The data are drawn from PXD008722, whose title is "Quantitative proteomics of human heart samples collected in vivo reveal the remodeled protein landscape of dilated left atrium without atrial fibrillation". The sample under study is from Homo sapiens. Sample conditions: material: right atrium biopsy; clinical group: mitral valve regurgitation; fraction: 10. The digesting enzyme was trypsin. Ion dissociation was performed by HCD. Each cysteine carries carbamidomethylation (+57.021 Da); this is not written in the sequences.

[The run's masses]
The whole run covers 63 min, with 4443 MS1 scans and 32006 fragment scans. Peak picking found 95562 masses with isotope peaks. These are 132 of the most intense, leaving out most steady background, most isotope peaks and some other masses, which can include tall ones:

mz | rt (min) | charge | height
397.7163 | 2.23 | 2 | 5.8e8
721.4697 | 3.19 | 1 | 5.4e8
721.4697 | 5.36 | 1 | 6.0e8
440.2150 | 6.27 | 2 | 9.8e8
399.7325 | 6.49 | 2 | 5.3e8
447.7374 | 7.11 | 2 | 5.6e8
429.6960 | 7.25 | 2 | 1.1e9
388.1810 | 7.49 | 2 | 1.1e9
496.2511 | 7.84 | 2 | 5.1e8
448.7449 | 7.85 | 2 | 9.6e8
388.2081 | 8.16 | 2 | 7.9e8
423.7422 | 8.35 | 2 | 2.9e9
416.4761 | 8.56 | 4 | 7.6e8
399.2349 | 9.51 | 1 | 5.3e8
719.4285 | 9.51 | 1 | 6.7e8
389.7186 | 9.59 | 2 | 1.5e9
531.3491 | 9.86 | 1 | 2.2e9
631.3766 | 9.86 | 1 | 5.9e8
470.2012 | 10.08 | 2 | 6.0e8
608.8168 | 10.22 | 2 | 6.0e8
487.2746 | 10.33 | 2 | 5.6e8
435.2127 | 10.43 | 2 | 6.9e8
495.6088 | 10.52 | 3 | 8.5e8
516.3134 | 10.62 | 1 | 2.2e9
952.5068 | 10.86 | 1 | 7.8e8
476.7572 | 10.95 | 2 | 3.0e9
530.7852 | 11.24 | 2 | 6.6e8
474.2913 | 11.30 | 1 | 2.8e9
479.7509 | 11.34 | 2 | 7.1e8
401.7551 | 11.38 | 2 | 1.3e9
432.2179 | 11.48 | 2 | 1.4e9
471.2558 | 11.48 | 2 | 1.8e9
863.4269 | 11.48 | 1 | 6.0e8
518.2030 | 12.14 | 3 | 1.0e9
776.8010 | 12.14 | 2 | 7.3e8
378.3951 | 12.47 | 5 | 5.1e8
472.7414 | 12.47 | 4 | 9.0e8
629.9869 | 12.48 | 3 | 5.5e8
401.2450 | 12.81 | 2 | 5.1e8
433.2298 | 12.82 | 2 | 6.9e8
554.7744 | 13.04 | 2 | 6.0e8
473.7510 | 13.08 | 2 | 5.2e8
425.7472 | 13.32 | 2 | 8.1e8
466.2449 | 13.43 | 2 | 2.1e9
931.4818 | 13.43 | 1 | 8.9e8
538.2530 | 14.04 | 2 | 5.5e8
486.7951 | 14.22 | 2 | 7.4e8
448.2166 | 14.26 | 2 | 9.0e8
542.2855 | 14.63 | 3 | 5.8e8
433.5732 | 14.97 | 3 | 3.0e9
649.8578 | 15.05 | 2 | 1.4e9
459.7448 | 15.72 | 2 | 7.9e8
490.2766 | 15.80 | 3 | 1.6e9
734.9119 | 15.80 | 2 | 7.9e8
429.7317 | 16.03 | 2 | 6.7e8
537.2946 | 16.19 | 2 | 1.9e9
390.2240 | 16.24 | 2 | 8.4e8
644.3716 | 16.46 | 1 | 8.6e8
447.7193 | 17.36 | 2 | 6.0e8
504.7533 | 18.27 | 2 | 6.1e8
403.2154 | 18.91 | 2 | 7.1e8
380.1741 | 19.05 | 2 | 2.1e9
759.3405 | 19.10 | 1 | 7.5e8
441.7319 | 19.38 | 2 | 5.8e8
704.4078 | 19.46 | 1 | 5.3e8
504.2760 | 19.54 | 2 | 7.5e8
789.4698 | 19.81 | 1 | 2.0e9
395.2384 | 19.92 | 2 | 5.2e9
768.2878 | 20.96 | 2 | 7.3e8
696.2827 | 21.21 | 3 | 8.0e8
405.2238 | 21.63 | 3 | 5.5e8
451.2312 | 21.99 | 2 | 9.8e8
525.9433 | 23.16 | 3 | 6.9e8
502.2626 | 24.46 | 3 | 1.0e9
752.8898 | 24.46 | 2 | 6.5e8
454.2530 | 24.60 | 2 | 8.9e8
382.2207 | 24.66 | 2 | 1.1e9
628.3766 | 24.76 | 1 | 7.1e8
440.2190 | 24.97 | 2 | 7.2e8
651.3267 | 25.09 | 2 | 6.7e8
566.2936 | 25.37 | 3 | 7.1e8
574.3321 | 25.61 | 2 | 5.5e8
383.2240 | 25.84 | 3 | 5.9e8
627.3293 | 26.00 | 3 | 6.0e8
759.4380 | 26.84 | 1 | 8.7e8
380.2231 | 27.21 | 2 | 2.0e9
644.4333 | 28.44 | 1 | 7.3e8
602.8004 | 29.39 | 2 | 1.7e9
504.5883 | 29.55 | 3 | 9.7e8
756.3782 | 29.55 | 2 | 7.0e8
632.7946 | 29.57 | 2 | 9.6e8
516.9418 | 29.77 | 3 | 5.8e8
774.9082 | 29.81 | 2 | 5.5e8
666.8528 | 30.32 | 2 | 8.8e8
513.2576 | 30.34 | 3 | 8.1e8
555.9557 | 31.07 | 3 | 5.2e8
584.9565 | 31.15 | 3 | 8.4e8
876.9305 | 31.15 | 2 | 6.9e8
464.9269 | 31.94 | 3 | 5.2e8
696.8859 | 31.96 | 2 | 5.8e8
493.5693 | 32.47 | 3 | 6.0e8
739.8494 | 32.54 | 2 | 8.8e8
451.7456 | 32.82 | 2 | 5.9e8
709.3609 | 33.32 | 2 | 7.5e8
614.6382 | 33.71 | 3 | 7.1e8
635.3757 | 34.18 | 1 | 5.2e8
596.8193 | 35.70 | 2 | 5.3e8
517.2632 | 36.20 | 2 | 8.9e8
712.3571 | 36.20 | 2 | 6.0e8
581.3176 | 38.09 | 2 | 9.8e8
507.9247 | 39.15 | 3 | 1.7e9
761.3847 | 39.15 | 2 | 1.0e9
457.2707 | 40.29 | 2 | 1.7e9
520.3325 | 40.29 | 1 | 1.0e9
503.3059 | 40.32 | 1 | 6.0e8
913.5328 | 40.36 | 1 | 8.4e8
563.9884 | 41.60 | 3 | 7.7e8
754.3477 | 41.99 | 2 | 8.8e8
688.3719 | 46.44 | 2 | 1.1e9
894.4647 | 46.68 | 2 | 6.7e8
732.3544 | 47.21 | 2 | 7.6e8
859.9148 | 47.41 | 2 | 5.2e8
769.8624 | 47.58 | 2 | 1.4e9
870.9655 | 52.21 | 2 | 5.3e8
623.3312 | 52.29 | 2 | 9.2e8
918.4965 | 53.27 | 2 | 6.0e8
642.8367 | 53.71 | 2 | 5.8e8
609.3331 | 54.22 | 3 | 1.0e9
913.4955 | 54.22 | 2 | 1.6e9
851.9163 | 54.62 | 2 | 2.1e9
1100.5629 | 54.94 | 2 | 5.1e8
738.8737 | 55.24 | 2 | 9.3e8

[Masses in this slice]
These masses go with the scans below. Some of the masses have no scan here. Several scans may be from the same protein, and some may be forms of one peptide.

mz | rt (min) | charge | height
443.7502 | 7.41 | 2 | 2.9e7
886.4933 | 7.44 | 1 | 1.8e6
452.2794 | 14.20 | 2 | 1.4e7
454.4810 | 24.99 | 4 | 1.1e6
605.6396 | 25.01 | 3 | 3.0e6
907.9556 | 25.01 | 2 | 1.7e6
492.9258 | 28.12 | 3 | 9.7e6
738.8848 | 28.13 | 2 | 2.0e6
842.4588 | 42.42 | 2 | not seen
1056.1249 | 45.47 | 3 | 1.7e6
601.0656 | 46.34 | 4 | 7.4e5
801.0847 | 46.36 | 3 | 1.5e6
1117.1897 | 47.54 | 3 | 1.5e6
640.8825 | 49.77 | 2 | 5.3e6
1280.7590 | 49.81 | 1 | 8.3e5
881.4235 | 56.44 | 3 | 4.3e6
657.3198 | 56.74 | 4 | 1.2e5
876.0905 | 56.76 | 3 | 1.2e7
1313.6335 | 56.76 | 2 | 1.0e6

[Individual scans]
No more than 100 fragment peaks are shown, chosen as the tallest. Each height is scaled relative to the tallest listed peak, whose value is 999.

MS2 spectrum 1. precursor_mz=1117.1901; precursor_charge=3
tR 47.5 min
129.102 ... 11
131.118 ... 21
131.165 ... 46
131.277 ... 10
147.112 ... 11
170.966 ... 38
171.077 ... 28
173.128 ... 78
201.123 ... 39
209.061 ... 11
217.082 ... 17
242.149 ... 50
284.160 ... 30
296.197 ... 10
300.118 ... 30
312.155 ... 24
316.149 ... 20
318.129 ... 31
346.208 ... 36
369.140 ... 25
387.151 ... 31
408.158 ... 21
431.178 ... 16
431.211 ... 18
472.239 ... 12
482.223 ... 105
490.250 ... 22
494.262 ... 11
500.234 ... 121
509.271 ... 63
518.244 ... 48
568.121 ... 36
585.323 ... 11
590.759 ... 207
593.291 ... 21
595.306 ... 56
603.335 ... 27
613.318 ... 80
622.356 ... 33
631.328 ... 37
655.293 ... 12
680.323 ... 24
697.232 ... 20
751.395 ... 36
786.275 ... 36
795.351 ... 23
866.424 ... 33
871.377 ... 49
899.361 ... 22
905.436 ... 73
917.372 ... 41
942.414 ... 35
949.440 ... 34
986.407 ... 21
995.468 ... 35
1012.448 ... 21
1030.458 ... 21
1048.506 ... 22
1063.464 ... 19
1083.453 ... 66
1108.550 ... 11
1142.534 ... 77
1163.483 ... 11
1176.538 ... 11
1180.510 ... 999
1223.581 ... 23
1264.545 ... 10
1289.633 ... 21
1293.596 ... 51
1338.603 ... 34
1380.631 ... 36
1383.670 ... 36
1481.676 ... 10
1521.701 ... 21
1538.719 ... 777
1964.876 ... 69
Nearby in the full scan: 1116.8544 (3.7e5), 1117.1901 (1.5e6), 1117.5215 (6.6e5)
Matched peaks: none made
Match: unknown

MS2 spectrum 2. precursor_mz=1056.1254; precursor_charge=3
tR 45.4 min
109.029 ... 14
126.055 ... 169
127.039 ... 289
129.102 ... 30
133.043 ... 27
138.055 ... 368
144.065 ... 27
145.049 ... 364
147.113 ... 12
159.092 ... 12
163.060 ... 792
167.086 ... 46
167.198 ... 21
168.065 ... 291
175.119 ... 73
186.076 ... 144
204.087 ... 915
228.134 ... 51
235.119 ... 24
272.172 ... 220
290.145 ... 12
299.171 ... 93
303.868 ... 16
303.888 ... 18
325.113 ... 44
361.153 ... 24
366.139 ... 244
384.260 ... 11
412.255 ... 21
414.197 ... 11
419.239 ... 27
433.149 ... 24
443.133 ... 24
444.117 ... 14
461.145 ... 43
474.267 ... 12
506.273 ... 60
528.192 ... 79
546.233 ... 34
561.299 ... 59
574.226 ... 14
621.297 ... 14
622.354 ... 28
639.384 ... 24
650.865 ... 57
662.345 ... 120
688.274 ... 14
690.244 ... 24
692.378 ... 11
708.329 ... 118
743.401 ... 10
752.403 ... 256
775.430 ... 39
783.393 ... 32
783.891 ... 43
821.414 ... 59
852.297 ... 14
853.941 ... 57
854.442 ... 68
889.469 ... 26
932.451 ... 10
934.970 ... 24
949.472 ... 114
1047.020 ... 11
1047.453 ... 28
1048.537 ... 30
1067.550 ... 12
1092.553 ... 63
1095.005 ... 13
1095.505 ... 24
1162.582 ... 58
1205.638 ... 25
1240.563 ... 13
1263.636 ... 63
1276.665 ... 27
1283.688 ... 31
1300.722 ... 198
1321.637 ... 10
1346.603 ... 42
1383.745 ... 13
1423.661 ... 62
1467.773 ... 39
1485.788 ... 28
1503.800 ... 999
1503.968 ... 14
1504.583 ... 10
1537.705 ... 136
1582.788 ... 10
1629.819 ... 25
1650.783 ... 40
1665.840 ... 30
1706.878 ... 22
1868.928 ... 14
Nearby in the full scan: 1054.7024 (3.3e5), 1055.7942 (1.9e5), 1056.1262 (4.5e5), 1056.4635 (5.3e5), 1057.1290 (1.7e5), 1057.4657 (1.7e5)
Matched peaks: y1 (175.119), y2 (290.145), y4 (474.267), y5 (561.299), y6 (662.345), y7 (775.430), y8 (889.469), b2 (228.134), b3 (299.171), b4 (412.255), b6 (639.384), b6-NH3 (622.354), a4 (384.260), HexNAc fragment oxonium (138.055), HexNAc fragment oxonium (144.065), HexNAc-2H2O oxonium (168.065), HexNAc-H2O oxonium (186.076), HexNAc oxonium (204.087), HexHexNAc oxonium (366.139), Hex2HexNAc oxonium (528.192), Y0^2 (650.865), Y1^2 (752.403), Y2^2 (853.941), Y3^2 (934.970), Y0 (1300.722), Y1 (1503.800), Y2 (1706.878), Y3 (1868.928), Y2^2 isotope (854.442)
Match: LNAIN(+1864.63)ITSALDR via the M+1 peak, 90%
Source protein: Epsilon-sarcoglycan (SGCE, O43556)

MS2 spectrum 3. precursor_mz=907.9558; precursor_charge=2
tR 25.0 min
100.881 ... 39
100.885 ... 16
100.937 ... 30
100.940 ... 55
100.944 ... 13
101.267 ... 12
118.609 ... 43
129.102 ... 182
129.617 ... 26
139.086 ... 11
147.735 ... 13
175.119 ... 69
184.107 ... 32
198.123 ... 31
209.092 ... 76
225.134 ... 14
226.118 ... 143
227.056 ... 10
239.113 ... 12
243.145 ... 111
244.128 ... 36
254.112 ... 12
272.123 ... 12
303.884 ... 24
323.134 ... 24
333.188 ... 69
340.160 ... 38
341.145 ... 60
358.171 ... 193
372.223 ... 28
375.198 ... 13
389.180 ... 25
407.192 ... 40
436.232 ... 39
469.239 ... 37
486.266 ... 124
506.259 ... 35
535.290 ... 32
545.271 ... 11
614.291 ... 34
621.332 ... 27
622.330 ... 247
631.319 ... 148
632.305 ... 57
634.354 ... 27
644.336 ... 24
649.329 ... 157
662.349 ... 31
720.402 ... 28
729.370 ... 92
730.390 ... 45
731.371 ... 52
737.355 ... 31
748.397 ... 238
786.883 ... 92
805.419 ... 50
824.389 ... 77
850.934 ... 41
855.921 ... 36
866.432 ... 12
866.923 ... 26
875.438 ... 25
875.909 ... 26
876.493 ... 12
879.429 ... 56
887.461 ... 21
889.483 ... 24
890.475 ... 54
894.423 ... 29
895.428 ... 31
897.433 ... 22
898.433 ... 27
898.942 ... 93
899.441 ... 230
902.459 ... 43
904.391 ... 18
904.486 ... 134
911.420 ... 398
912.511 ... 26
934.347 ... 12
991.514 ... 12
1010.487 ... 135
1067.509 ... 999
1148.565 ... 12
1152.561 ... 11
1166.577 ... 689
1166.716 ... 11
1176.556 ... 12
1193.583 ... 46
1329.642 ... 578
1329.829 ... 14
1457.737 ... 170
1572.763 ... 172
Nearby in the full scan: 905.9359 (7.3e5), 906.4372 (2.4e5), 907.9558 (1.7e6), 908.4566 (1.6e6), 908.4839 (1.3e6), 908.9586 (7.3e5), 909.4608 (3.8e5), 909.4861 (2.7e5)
Matched peaks: y1 (175.119), y4 (436.232), y6 (622.330), y7 (737.355), y8 (824.389), y9 (911.420), y10 (1010.487), y11 (1067.509), y12 (1166.577), y13 (1329.642), y14 (1457.737), y14^2 (729.370), y15 (1572.763), y15^2 (786.883), y16^2 (850.934), b2 (243.145), b3 (358.171), b4 (486.266), b5 (649.329), b6 (748.397), b7 (805.419), b8 (904.486), b9 (991.514), b11 (1193.583), y12-H2O (1148.565), b2-H2O (225.134), b2-NH3 (226.118), b3-H2O (340.160), b3-NH3 (341.145), b4-NH3 (469.239), b5-H2O (631.319), b5-NH3 (632.305), b6-H2O (730.390), b6-NH3 (731.371), b8-NH3 (887.461), b11-NH3 (1176.556), a5 (621.332), a6 (720.402), a8 (876.493), prec-H2O^2 (898.942), prec-NH3^2 (899.441), internal KD (244.128), internal KDK (372.223), internal DKY (407.192), internal DKYV (506.259), internal KDKY (535.290)
Match: NKDKYVGVSSDSVGGFR, 99%
Source protein: Clathrin interactor 1 (CLINT1, Q14677)

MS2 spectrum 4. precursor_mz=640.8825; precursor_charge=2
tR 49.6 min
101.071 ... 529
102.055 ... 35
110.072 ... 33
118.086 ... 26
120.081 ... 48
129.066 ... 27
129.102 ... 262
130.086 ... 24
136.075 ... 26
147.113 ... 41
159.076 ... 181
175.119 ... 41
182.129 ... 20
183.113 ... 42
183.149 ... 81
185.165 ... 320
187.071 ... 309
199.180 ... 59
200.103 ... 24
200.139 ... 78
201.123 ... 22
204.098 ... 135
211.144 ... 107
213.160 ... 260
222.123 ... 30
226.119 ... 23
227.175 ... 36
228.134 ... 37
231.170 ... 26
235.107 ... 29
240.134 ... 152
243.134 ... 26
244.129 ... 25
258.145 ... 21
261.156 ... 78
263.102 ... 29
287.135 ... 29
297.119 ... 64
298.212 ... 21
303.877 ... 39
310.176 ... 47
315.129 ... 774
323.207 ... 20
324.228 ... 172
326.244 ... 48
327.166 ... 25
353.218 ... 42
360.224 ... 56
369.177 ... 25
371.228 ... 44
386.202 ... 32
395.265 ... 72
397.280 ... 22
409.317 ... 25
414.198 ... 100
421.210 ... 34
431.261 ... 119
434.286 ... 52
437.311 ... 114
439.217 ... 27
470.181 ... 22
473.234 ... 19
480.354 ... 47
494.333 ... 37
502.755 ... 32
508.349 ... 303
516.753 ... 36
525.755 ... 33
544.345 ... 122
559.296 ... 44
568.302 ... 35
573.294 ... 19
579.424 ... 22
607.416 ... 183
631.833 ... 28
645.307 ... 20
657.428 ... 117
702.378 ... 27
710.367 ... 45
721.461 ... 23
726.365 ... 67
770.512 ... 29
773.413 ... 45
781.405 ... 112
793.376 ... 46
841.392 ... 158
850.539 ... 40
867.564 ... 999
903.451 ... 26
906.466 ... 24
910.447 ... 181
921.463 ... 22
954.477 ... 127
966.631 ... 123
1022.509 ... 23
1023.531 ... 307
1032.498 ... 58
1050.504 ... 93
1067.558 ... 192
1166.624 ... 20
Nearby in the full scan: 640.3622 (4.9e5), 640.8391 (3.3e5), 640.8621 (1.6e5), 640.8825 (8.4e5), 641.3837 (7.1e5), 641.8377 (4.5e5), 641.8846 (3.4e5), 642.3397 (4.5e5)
Matched peaks: y1 (147.113), y2 (261.156), y3 (360.224), y4 (431.261), y5 (544.345), y6 (657.428), y7 (770.512), y8 (867.564), y8^2 (434.286), y9 (966.631), b2 (187.071), b3 (315.129), b4 (414.198), y1-H2O (129.102), y1-NH3 (130.086), y2-NH3 (244.129), y8-NH3 (850.539), b3-H2O (297.119), a2 (159.076), a3 (287.135), a4 (386.202), internal ILA (298.212), internal PII (324.228), internal ILAV (397.280), internal PIIL (437.311), internal PIILA (508.349), internal PIILAV (607.416), Q immonium (101.071)
Match: DAQVPIILAVNK, 99%
Source protein: Translation initiation factor IF-2, mitochondrial (MTIF2, P46199)
Probably mixed in: IVLLDSSLEYK [z=2] - b2 (213.160), y2 (310.176), b3 (326.244), y3 (439.217), y6 (726.365), y7 (841.392), y8 (954.477), y9 (1067.558), y10 (1166.624)

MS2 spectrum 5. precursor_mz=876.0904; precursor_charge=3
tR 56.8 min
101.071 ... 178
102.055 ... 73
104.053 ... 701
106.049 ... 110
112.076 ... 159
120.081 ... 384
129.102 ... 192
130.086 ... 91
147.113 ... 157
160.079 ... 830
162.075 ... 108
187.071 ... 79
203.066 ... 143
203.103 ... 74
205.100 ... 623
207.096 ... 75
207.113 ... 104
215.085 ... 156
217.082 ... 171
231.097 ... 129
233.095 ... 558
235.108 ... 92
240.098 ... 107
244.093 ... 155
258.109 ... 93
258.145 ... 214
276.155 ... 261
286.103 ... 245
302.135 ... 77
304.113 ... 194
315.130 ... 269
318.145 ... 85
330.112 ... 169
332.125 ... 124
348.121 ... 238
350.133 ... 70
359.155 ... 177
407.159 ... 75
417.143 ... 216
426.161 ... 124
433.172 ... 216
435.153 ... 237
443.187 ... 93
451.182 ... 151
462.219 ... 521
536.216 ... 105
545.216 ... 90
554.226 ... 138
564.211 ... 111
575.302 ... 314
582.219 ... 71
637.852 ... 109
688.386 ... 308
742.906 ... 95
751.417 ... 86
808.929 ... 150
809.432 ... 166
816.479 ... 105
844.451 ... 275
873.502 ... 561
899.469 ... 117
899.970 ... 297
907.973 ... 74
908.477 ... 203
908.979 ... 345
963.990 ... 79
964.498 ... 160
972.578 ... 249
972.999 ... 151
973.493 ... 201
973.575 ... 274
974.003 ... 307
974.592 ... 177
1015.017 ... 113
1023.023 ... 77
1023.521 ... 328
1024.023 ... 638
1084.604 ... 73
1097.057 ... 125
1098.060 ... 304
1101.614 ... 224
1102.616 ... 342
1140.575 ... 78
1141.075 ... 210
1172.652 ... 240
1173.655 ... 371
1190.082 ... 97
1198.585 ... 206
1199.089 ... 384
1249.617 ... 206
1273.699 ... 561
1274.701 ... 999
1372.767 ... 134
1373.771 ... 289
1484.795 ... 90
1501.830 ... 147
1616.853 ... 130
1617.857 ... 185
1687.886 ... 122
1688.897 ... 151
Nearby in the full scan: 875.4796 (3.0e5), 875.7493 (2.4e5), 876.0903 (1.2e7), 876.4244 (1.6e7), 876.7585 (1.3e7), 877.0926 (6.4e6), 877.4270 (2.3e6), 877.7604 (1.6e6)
Matched peaks: y1 (147.113), y2 (276.155), y3^2 (203.103), y4 (462.219), y5 (575.302), y6 (688.386), y7 (816.479), y8 (873.502), y9 (972.578), y10 (1101.614), y11 (1172.652), y12 (1273.699), y13 (1372.767), y17^2 (907.973), y19^2 (1023.023), b2 (233.095), b3 (348.121), b4 (435.153), b5 (582.219), y1-H2O (129.102), y1-NH3 (130.086), y2-H2O (258.145), y17-NH3^2 (899.469), y18-NH3^2 (963.990), b2-H2O (215.085), b3-H2O (330.112), b4-H2O (417.143), b5-H2O (564.211), a2 (205.100), a4 (407.159), a5 (554.226), internal TDS-H2O (286.103), internal TAE (302.135), internal TDS (304.113), internal QAD (315.130), internal DSF-H2O (332.125), internal DSF (350.133), internal TEQ (359.155), internal QADQ (443.187), internal TDSF (451.182), Q immonium (101.071), E immonium (102.055), M immonium (104.053), F immonium (120.081), y18-NH3^2 isotope (964.498), y9 isotope (973.575)
Match: MTDSFTEQADQVTAEVGKLLGEEK, 99%
Source protein: Dihydropteridine reductase (QDPR, P09417)

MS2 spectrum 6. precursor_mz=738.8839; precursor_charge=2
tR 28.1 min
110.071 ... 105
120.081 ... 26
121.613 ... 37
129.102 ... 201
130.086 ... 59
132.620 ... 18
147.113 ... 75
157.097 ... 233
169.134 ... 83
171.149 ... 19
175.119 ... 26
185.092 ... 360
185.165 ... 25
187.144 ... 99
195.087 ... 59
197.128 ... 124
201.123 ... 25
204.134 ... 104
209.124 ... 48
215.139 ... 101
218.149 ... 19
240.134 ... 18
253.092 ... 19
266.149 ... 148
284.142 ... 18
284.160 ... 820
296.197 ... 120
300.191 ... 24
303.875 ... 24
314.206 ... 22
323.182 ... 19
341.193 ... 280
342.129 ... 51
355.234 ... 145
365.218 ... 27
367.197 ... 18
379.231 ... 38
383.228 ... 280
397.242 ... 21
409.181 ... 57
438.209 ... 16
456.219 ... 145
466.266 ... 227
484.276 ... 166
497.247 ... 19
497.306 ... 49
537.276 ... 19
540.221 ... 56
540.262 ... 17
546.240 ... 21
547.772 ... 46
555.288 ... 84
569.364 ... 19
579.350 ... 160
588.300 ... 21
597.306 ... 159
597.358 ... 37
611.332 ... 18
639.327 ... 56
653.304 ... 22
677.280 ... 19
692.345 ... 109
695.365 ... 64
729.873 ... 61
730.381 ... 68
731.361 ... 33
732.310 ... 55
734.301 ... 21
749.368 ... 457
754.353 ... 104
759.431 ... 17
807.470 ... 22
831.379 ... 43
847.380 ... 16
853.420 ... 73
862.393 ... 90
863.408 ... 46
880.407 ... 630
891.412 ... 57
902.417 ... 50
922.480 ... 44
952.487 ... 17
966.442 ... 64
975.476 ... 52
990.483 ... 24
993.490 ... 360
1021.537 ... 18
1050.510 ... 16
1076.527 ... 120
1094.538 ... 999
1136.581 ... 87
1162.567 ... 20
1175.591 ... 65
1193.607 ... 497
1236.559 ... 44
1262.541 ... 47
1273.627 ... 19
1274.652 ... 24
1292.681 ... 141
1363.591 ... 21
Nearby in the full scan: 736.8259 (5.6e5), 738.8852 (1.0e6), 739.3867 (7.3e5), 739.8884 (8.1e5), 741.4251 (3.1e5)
Matched peaks: y1 (147.113), y2 (204.134), y3 (341.193), y4 (456.219), y5 (555.288), y6 (692.345), y7 (749.368), y8 (880.407), y9 (993.490), y9^2 (497.247), y10 (1094.538), y10^2 (547.772), y11 (1193.607), y11^2 (597.306), y12 (1292.681), y13^2 (695.365), b2 (185.092), b3 (284.160), b4 (383.228), b5 (484.276), b6 (597.358), b9 (922.480), b11 (1136.581), b12 (1273.627), y1-H2O (129.102), y1-NH3 (130.086), y3-H2O (323.182), y4-H2O (438.209), y5-H2O (537.276), y7-H2O (731.361), y8-H2O (862.393), y9-H2O (975.476), y10-H2O (1076.527), y11-H2O (1175.591), y11-H2O^2 (588.300), b3-H2O (266.149), b4-H2O (365.218), b5-H2O (466.266), b6-H2O (579.350), a2 (157.097), a4 (355.234), a6 (569.364), prec-H2O^2 (729.873), internal PV-CO (169.134), internal TI-CO (187.144), internal GH (195.087), internal PV (197.128), internal VT (201.123), internal TI (215.139), internal DH (253.092), internal PVV (296.197), internal VVT (300.191), internal VTI (314.206), internal PVVT (397.242), internal GHVD (409.181), H immonium (110.071), prec-H2O^2 isotope (730.381)
Match: SPVVTIMGHVDHGK, 99%
Source protein: Translation initiation factor IF-2, mitochondrial (MTIF2, P46199)

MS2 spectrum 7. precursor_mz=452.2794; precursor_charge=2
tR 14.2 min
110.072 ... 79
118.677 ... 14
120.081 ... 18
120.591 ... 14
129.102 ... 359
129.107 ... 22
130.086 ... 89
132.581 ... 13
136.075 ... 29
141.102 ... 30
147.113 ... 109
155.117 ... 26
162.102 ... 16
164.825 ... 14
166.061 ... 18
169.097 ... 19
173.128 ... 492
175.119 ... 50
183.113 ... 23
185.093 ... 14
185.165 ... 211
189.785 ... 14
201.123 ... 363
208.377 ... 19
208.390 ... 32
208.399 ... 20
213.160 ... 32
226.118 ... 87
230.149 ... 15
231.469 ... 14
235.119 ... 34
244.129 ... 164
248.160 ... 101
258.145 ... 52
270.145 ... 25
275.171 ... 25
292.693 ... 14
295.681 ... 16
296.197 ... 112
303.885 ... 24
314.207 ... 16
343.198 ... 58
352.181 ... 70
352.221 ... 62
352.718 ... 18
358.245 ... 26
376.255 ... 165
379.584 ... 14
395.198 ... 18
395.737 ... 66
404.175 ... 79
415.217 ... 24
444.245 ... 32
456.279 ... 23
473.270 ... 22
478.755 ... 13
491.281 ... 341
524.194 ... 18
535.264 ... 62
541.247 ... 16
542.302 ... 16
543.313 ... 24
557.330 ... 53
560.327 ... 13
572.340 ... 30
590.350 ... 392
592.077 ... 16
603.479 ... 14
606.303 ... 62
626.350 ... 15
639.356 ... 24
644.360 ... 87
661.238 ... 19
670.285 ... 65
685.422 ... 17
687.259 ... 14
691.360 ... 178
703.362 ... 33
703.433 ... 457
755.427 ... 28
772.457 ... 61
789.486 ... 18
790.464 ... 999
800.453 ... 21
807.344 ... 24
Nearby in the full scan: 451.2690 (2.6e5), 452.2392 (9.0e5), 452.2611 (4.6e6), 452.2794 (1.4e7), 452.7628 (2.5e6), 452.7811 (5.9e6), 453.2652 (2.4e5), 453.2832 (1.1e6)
Matched peaks: y1 (147.113), y2 (248.160), y3 (376.255), y4 (491.281), y5 (590.350), y5^2 (295.681), y6 (703.433), y6^2 (352.221), y7 (790.464), y7^2 (395.737), b2 (201.123), b3 (314.207), y1-H2O (129.102), y1-NH3 (130.086), y2-H2O (230.149), y3-H2O (358.245), y4-H2O (473.270), y5-H2O (572.340), y6-H2O (685.422), y7-H2O (772.457), b2-H2O (183.113), b3-H2O (296.197), a2 (173.128), internal LV-CO (185.165), internal LV (213.160), internal DK (244.129), internal VDK (343.198), internal SLVD (415.217), internal VDKT (444.245), internal LVDK (456.279)
Match: ISLVDKTK, 99%
Source protein: Epsilon-sarcoglycan (SGCE, O43556)

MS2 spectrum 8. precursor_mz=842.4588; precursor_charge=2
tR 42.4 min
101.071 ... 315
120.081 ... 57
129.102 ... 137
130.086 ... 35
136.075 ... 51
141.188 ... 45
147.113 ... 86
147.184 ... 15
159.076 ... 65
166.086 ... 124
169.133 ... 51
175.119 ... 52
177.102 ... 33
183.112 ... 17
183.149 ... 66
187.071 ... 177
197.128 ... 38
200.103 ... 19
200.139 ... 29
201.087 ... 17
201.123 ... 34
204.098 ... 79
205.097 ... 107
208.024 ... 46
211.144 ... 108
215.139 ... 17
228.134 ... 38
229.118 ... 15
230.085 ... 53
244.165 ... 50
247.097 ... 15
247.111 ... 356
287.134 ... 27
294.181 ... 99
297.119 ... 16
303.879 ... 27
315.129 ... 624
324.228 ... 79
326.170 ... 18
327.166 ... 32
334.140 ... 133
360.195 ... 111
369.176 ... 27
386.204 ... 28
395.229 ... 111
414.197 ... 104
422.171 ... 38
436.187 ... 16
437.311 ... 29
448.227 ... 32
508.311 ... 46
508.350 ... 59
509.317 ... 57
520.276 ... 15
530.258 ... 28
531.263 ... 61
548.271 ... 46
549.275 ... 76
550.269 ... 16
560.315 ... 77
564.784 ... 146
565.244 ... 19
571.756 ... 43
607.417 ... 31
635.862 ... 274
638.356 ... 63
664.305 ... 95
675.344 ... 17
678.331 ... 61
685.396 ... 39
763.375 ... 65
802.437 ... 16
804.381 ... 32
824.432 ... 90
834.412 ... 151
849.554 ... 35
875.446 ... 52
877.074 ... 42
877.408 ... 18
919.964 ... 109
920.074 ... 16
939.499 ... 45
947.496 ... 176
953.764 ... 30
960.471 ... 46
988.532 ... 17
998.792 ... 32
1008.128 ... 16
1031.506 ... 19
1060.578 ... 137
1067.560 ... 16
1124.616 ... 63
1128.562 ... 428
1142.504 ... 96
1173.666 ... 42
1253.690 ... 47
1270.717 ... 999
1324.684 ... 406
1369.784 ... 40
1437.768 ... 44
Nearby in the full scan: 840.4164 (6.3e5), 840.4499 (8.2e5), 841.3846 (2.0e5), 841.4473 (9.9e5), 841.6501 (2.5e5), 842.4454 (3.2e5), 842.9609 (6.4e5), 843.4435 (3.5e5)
Compared with scan 4, this peptide measures about 403.15 Da heavier. The peaks in common include that scan's b2, b3, b4 and y1. Shifted by that mass: scan 4's y2 to 664.305 (y5 here), y3 to 763.375 (y6 here), y4 to 834.412 (y7 here), y5 to 947.496 (y8 here), y6 to 1060.578 (y9 here).
Matched peaks: y1 (147.113), y3 (422.171), y4 (550.269), y5 (664.305), y6 (763.375), y7 (834.412), y8 (947.496), y9 (1060.578), y10 (1173.666), y11 (1270.717), y11^2 (635.862), y12 (1369.784), y12^2 (685.396), b2 (187.071), b3 (315.129), b4 (414.197), y1-H2O (129.102), y1-NH3 (130.086), y11-NH3 (1253.690), b3-H2O (297.119), a2 (159.076), a3 (287.134), a4 (386.204), internal PII (324.228), internal PIIL (437.311), internal PIILA (508.350), internal PIILAV (607.417), Q immonium (101.071)
Match: DAQVPIILAVNKCDK, 99%
Source protein: Translation initiation factor IF-2, mitochondrial (MTIF2, P46199)

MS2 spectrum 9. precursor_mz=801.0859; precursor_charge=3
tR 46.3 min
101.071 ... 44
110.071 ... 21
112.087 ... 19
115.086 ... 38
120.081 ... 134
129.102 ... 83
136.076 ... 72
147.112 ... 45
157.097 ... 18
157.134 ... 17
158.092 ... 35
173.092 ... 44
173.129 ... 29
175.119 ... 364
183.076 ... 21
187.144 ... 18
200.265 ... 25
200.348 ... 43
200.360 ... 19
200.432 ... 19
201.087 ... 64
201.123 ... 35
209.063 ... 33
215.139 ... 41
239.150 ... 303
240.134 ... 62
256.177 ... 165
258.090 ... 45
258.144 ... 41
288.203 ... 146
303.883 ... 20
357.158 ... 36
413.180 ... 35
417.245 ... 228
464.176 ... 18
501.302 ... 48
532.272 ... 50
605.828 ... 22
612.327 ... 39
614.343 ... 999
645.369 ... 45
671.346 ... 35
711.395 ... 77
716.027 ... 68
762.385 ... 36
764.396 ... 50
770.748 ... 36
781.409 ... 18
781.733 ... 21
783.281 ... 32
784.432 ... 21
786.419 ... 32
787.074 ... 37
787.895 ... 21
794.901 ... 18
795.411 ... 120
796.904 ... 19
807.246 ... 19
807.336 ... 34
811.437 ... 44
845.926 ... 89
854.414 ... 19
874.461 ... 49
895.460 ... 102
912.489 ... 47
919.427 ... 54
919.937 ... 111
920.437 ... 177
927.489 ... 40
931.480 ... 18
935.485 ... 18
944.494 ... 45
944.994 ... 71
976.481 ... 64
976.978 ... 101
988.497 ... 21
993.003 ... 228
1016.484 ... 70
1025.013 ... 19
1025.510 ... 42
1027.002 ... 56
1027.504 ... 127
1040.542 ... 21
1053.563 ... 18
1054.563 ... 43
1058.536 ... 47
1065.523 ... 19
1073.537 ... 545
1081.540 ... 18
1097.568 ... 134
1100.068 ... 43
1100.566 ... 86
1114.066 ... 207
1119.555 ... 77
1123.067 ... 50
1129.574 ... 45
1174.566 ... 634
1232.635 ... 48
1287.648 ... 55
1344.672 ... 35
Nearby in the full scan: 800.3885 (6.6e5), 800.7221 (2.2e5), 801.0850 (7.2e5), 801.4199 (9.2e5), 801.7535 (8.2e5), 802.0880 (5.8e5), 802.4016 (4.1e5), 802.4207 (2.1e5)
Matched peaks: y1 (175.119), y3 (417.245), y4 (532.272), y10^2 (614.343), y14^2 (764.396), y15^2 (845.926), y16^2 (895.460), y17^2 (944.994), y18^2 (1025.013), y19^2 (1073.537), y19^3 (716.027), b2 (256.177), b5 (612.327), b6 (711.395), b7 (874.461), b8 (931.480), b9 (988.497), b11 (1174.566), b12 (1287.648), b13 (1344.672), b17^2 (935.485), b18^2 (993.003), b20^2 (1114.066), y1-NH3 (158.092), y5-NH3 (671.346), y6-NH3 (784.432), y7-NH3 (912.489), y8-NH3 (1040.542), y9-NH3 (1097.568), y10-NH3^2 (605.828), b2-NH3 (239.150), b2-NH3^2 (120.081), prec-NH3^3 (795.411), internal PC (258.090), internal PCV (357.158), Q immonium (101.071), R-NH3 immonium (112.087), Y immonium (136.076), y18^2 isotope (1025.510)
Match: VRPCVVYGGADIGQQIRDLER, 99%
Source protein: ATP-dependent RNA helicase DDX3X (DDX3X, O00571) (or a close relative)

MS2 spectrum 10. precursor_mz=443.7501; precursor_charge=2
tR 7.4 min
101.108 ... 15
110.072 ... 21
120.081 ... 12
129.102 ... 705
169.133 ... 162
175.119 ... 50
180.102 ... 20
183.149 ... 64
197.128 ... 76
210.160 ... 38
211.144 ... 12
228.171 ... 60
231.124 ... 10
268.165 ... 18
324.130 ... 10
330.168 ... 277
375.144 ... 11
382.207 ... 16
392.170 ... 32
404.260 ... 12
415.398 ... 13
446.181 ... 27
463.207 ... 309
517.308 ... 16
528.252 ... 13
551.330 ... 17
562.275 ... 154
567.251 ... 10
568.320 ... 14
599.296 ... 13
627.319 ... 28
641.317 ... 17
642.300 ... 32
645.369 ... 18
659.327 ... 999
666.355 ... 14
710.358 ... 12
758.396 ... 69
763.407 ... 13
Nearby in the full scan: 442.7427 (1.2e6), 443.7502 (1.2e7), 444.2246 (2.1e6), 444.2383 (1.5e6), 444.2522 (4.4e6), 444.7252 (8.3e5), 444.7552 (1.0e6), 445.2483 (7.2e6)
Matched peaks: y1 (175.119), y3 (392.170), y4 (463.207), y5 (562.275), y6 (659.327), y6^2 (330.168), y7 (758.396), b2 (228.171), y3-NH3 (375.144), y4-NH3 (446.181), y6-NH3 (642.300), b2-H2O (210.160), b2-NH3 (211.144), b6-NH3^2 (268.165), a1 (101.108), internal VP-CO (169.133), internal VP (197.128)
Match: KVPVAGCR, 99%
Source protein: Translation initiation factor IF-2, mitochondrial (MTIF2, P46199)
Probably mixed in: DKHADPDFTRK [z=3] - y3 (404.260), y4 (551.330), b5 (567.251), y5 (666.355), y6 (763.407)

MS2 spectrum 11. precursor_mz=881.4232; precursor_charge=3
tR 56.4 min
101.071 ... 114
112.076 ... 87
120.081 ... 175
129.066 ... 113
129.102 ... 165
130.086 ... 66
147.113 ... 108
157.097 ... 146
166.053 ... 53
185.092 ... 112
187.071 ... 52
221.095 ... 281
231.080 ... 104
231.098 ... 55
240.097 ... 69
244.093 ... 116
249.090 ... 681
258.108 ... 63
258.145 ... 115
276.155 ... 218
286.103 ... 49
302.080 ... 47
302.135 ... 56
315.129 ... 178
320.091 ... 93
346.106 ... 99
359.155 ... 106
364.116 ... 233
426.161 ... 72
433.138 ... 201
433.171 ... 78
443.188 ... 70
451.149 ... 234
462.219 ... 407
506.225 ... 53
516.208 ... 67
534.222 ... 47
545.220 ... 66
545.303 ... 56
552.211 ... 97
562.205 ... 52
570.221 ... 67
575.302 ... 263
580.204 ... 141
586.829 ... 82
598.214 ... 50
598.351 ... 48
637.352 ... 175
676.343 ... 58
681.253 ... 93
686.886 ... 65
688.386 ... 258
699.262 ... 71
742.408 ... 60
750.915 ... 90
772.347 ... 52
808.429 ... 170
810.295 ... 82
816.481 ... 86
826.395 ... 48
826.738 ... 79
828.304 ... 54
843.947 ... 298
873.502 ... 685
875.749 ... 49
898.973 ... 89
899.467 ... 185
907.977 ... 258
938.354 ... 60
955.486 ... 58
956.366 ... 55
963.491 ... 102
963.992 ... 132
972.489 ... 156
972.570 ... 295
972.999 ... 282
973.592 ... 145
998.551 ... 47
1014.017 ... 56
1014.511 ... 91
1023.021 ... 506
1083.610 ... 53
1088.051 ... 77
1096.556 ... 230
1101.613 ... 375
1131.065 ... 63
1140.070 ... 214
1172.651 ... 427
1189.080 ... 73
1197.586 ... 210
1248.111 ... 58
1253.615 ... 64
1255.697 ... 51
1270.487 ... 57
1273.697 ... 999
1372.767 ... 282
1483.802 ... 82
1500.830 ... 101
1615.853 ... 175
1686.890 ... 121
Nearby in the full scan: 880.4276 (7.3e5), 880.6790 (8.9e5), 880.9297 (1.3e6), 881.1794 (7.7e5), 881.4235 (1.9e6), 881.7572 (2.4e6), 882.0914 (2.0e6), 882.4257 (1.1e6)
Relative to scan 5, the neutral mass is about 16.00 Da heavier. The peaks in common include that scan's y8, y9, y10, y11, y12, y13, y17^2 and y19^2. Shifted by that mass: scan 5's b2 to 249.090, b3 to 364.116, b4 to 451.149, b5 to 598.214.
Matched peaks: y1 (147.113), y2 (276.155), y4 (462.219), y5 (575.302), y6 (688.386), y7 (816.481), y8 (873.502), y9 (972.570), y10 (1101.613), y11 (1172.651), y11^2 (586.829), y12 (1273.697), y12^2 (637.352), y13 (1372.767), y13^2 (686.886), y14 (1500.830), y14^2 (750.915), y15 (1615.853), y15^2 (808.429), y16 (1686.890), y16^2 (843.947), y17^2 (907.977), y18^2 (972.489), y19^2 (1023.021), y20^2 (1096.556), y21^2 (1140.070), y22^2 (1197.586), y23^2 (1248.111), b2 (249.090), b3 (364.116), b4 (451.149), b5 (598.214), b6 (699.262), b7 (828.304), b8 (956.366), b11 (1270.487), y1-H2O (129.102), y1-NH3 (130.086), y2-H2O (258.145), y10-H2O (1083.610), y12-H2O (1255.697), y14-NH3 (1483.802), y14-NH3^2 (742.408), y17-H2O^2 (898.973), y17-NH3^2 (899.467), y18-H2O^2 (963.491), y18-NH3^2 (963.992), y19-H2O^2 (1014.017), y19-NH3^2 (1014.511), y20-NH3^2 (1088.051), y21-H2O^2 (1131.065), y22-NH3^2 (1189.080), b2-CH4SO (185.092), b2-H2O (231.080), b3-H2O (346.106), b4-H2O (433.138), b5-CH4SO (534.222), b5-H2O (580.204), b6-H2O (681.253), b7-H2O (810.295), b8-H2O (938.354), a2 (221.095), a5 (570.221), prec-NH3^3 (875.749), internal VG (157.097), internal AD (187.071), internal TE (231.098), internal EQ-H2O (240.097), internal DQ (244.093), internal EQ (258.108), internal TAE (302.135), internal QAD (315.129), internal TEQ (359.155), internal QADQ (443.188), internal FTEQ (506.225), Q immonium (101.071), F immonium (120.081), y18^2 isotope (972.999)
Match: M(+15.99)TDSFTEQADQVTAEVGKLLGEEK, 99%
Source protein: Dihydropteridine reductase (QDPR, P09417)

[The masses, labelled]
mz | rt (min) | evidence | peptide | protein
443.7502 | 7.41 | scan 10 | KVPVAGCR | MTIF2
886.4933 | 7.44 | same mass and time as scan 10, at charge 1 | KVPVAGCR | MTIF2
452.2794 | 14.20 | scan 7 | ISLVDKTK | SGCE
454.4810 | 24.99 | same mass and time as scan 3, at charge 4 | NKDKYVGVSSDSVGGFR | CLINT1
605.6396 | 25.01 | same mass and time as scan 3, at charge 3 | NKDKYVGVSSDSVGGFR | CLINT1
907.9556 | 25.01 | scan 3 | NKDKYVGVSSDSVGGFR | CLINT1
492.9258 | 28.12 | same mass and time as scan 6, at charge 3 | SPVVTIMGHVDHGK | MTIF2
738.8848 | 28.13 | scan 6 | SPVVTIMGHVDHGK | MTIF2
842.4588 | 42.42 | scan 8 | DAQVPIILAVNKCDK | MTIF2
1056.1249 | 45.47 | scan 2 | LNAIN(+1864.63)ITSALDR via the M+1 peak | SGCE
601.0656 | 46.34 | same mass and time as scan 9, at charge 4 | VRPCVVYGGADIGQQIRDLER | DDX3X (or a close relative)
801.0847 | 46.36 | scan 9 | VRPCVVYGGADIGQQIRDLER | DDX3X (or a close relative)
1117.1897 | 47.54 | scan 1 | no label | -
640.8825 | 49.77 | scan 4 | DAQVPIILAVNK | MTIF2
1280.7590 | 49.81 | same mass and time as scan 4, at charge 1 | DAQVPIILAVNK | MTIF2
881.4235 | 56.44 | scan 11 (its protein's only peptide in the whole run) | M(+15.99)TDSFTEQADQVTAEVGKLLGEEK | QDPR (rests on one peptide)
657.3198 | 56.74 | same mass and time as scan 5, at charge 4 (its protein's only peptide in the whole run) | MTDSFTEQADQVTAEVGKLLGEEK | QDPR (rests on one peptide)
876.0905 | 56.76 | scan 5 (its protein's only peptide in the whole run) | MTDSFTEQADQVTAEVGKLLGEEK | QDPR (rests on one peptide)
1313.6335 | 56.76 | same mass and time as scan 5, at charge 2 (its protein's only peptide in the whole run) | MTDSFTEQADQVTAEVGKLLGEEK | QDPR (rests on one peptide)

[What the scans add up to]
- Scans 2 and 7: 2 peptides of Epsilon-sarcoglycan (SGCE, O43556). These scans cover residues 196-207 and 273-280 of its 437 residues.
- Scans 4, 6, 8 and 10: 4 peptides of Translation initiation factor IF-2, mitochondrial (MTIF2, P46199). These scans cover residues 180-193, 278-292 and 640-647 of its 727 residues.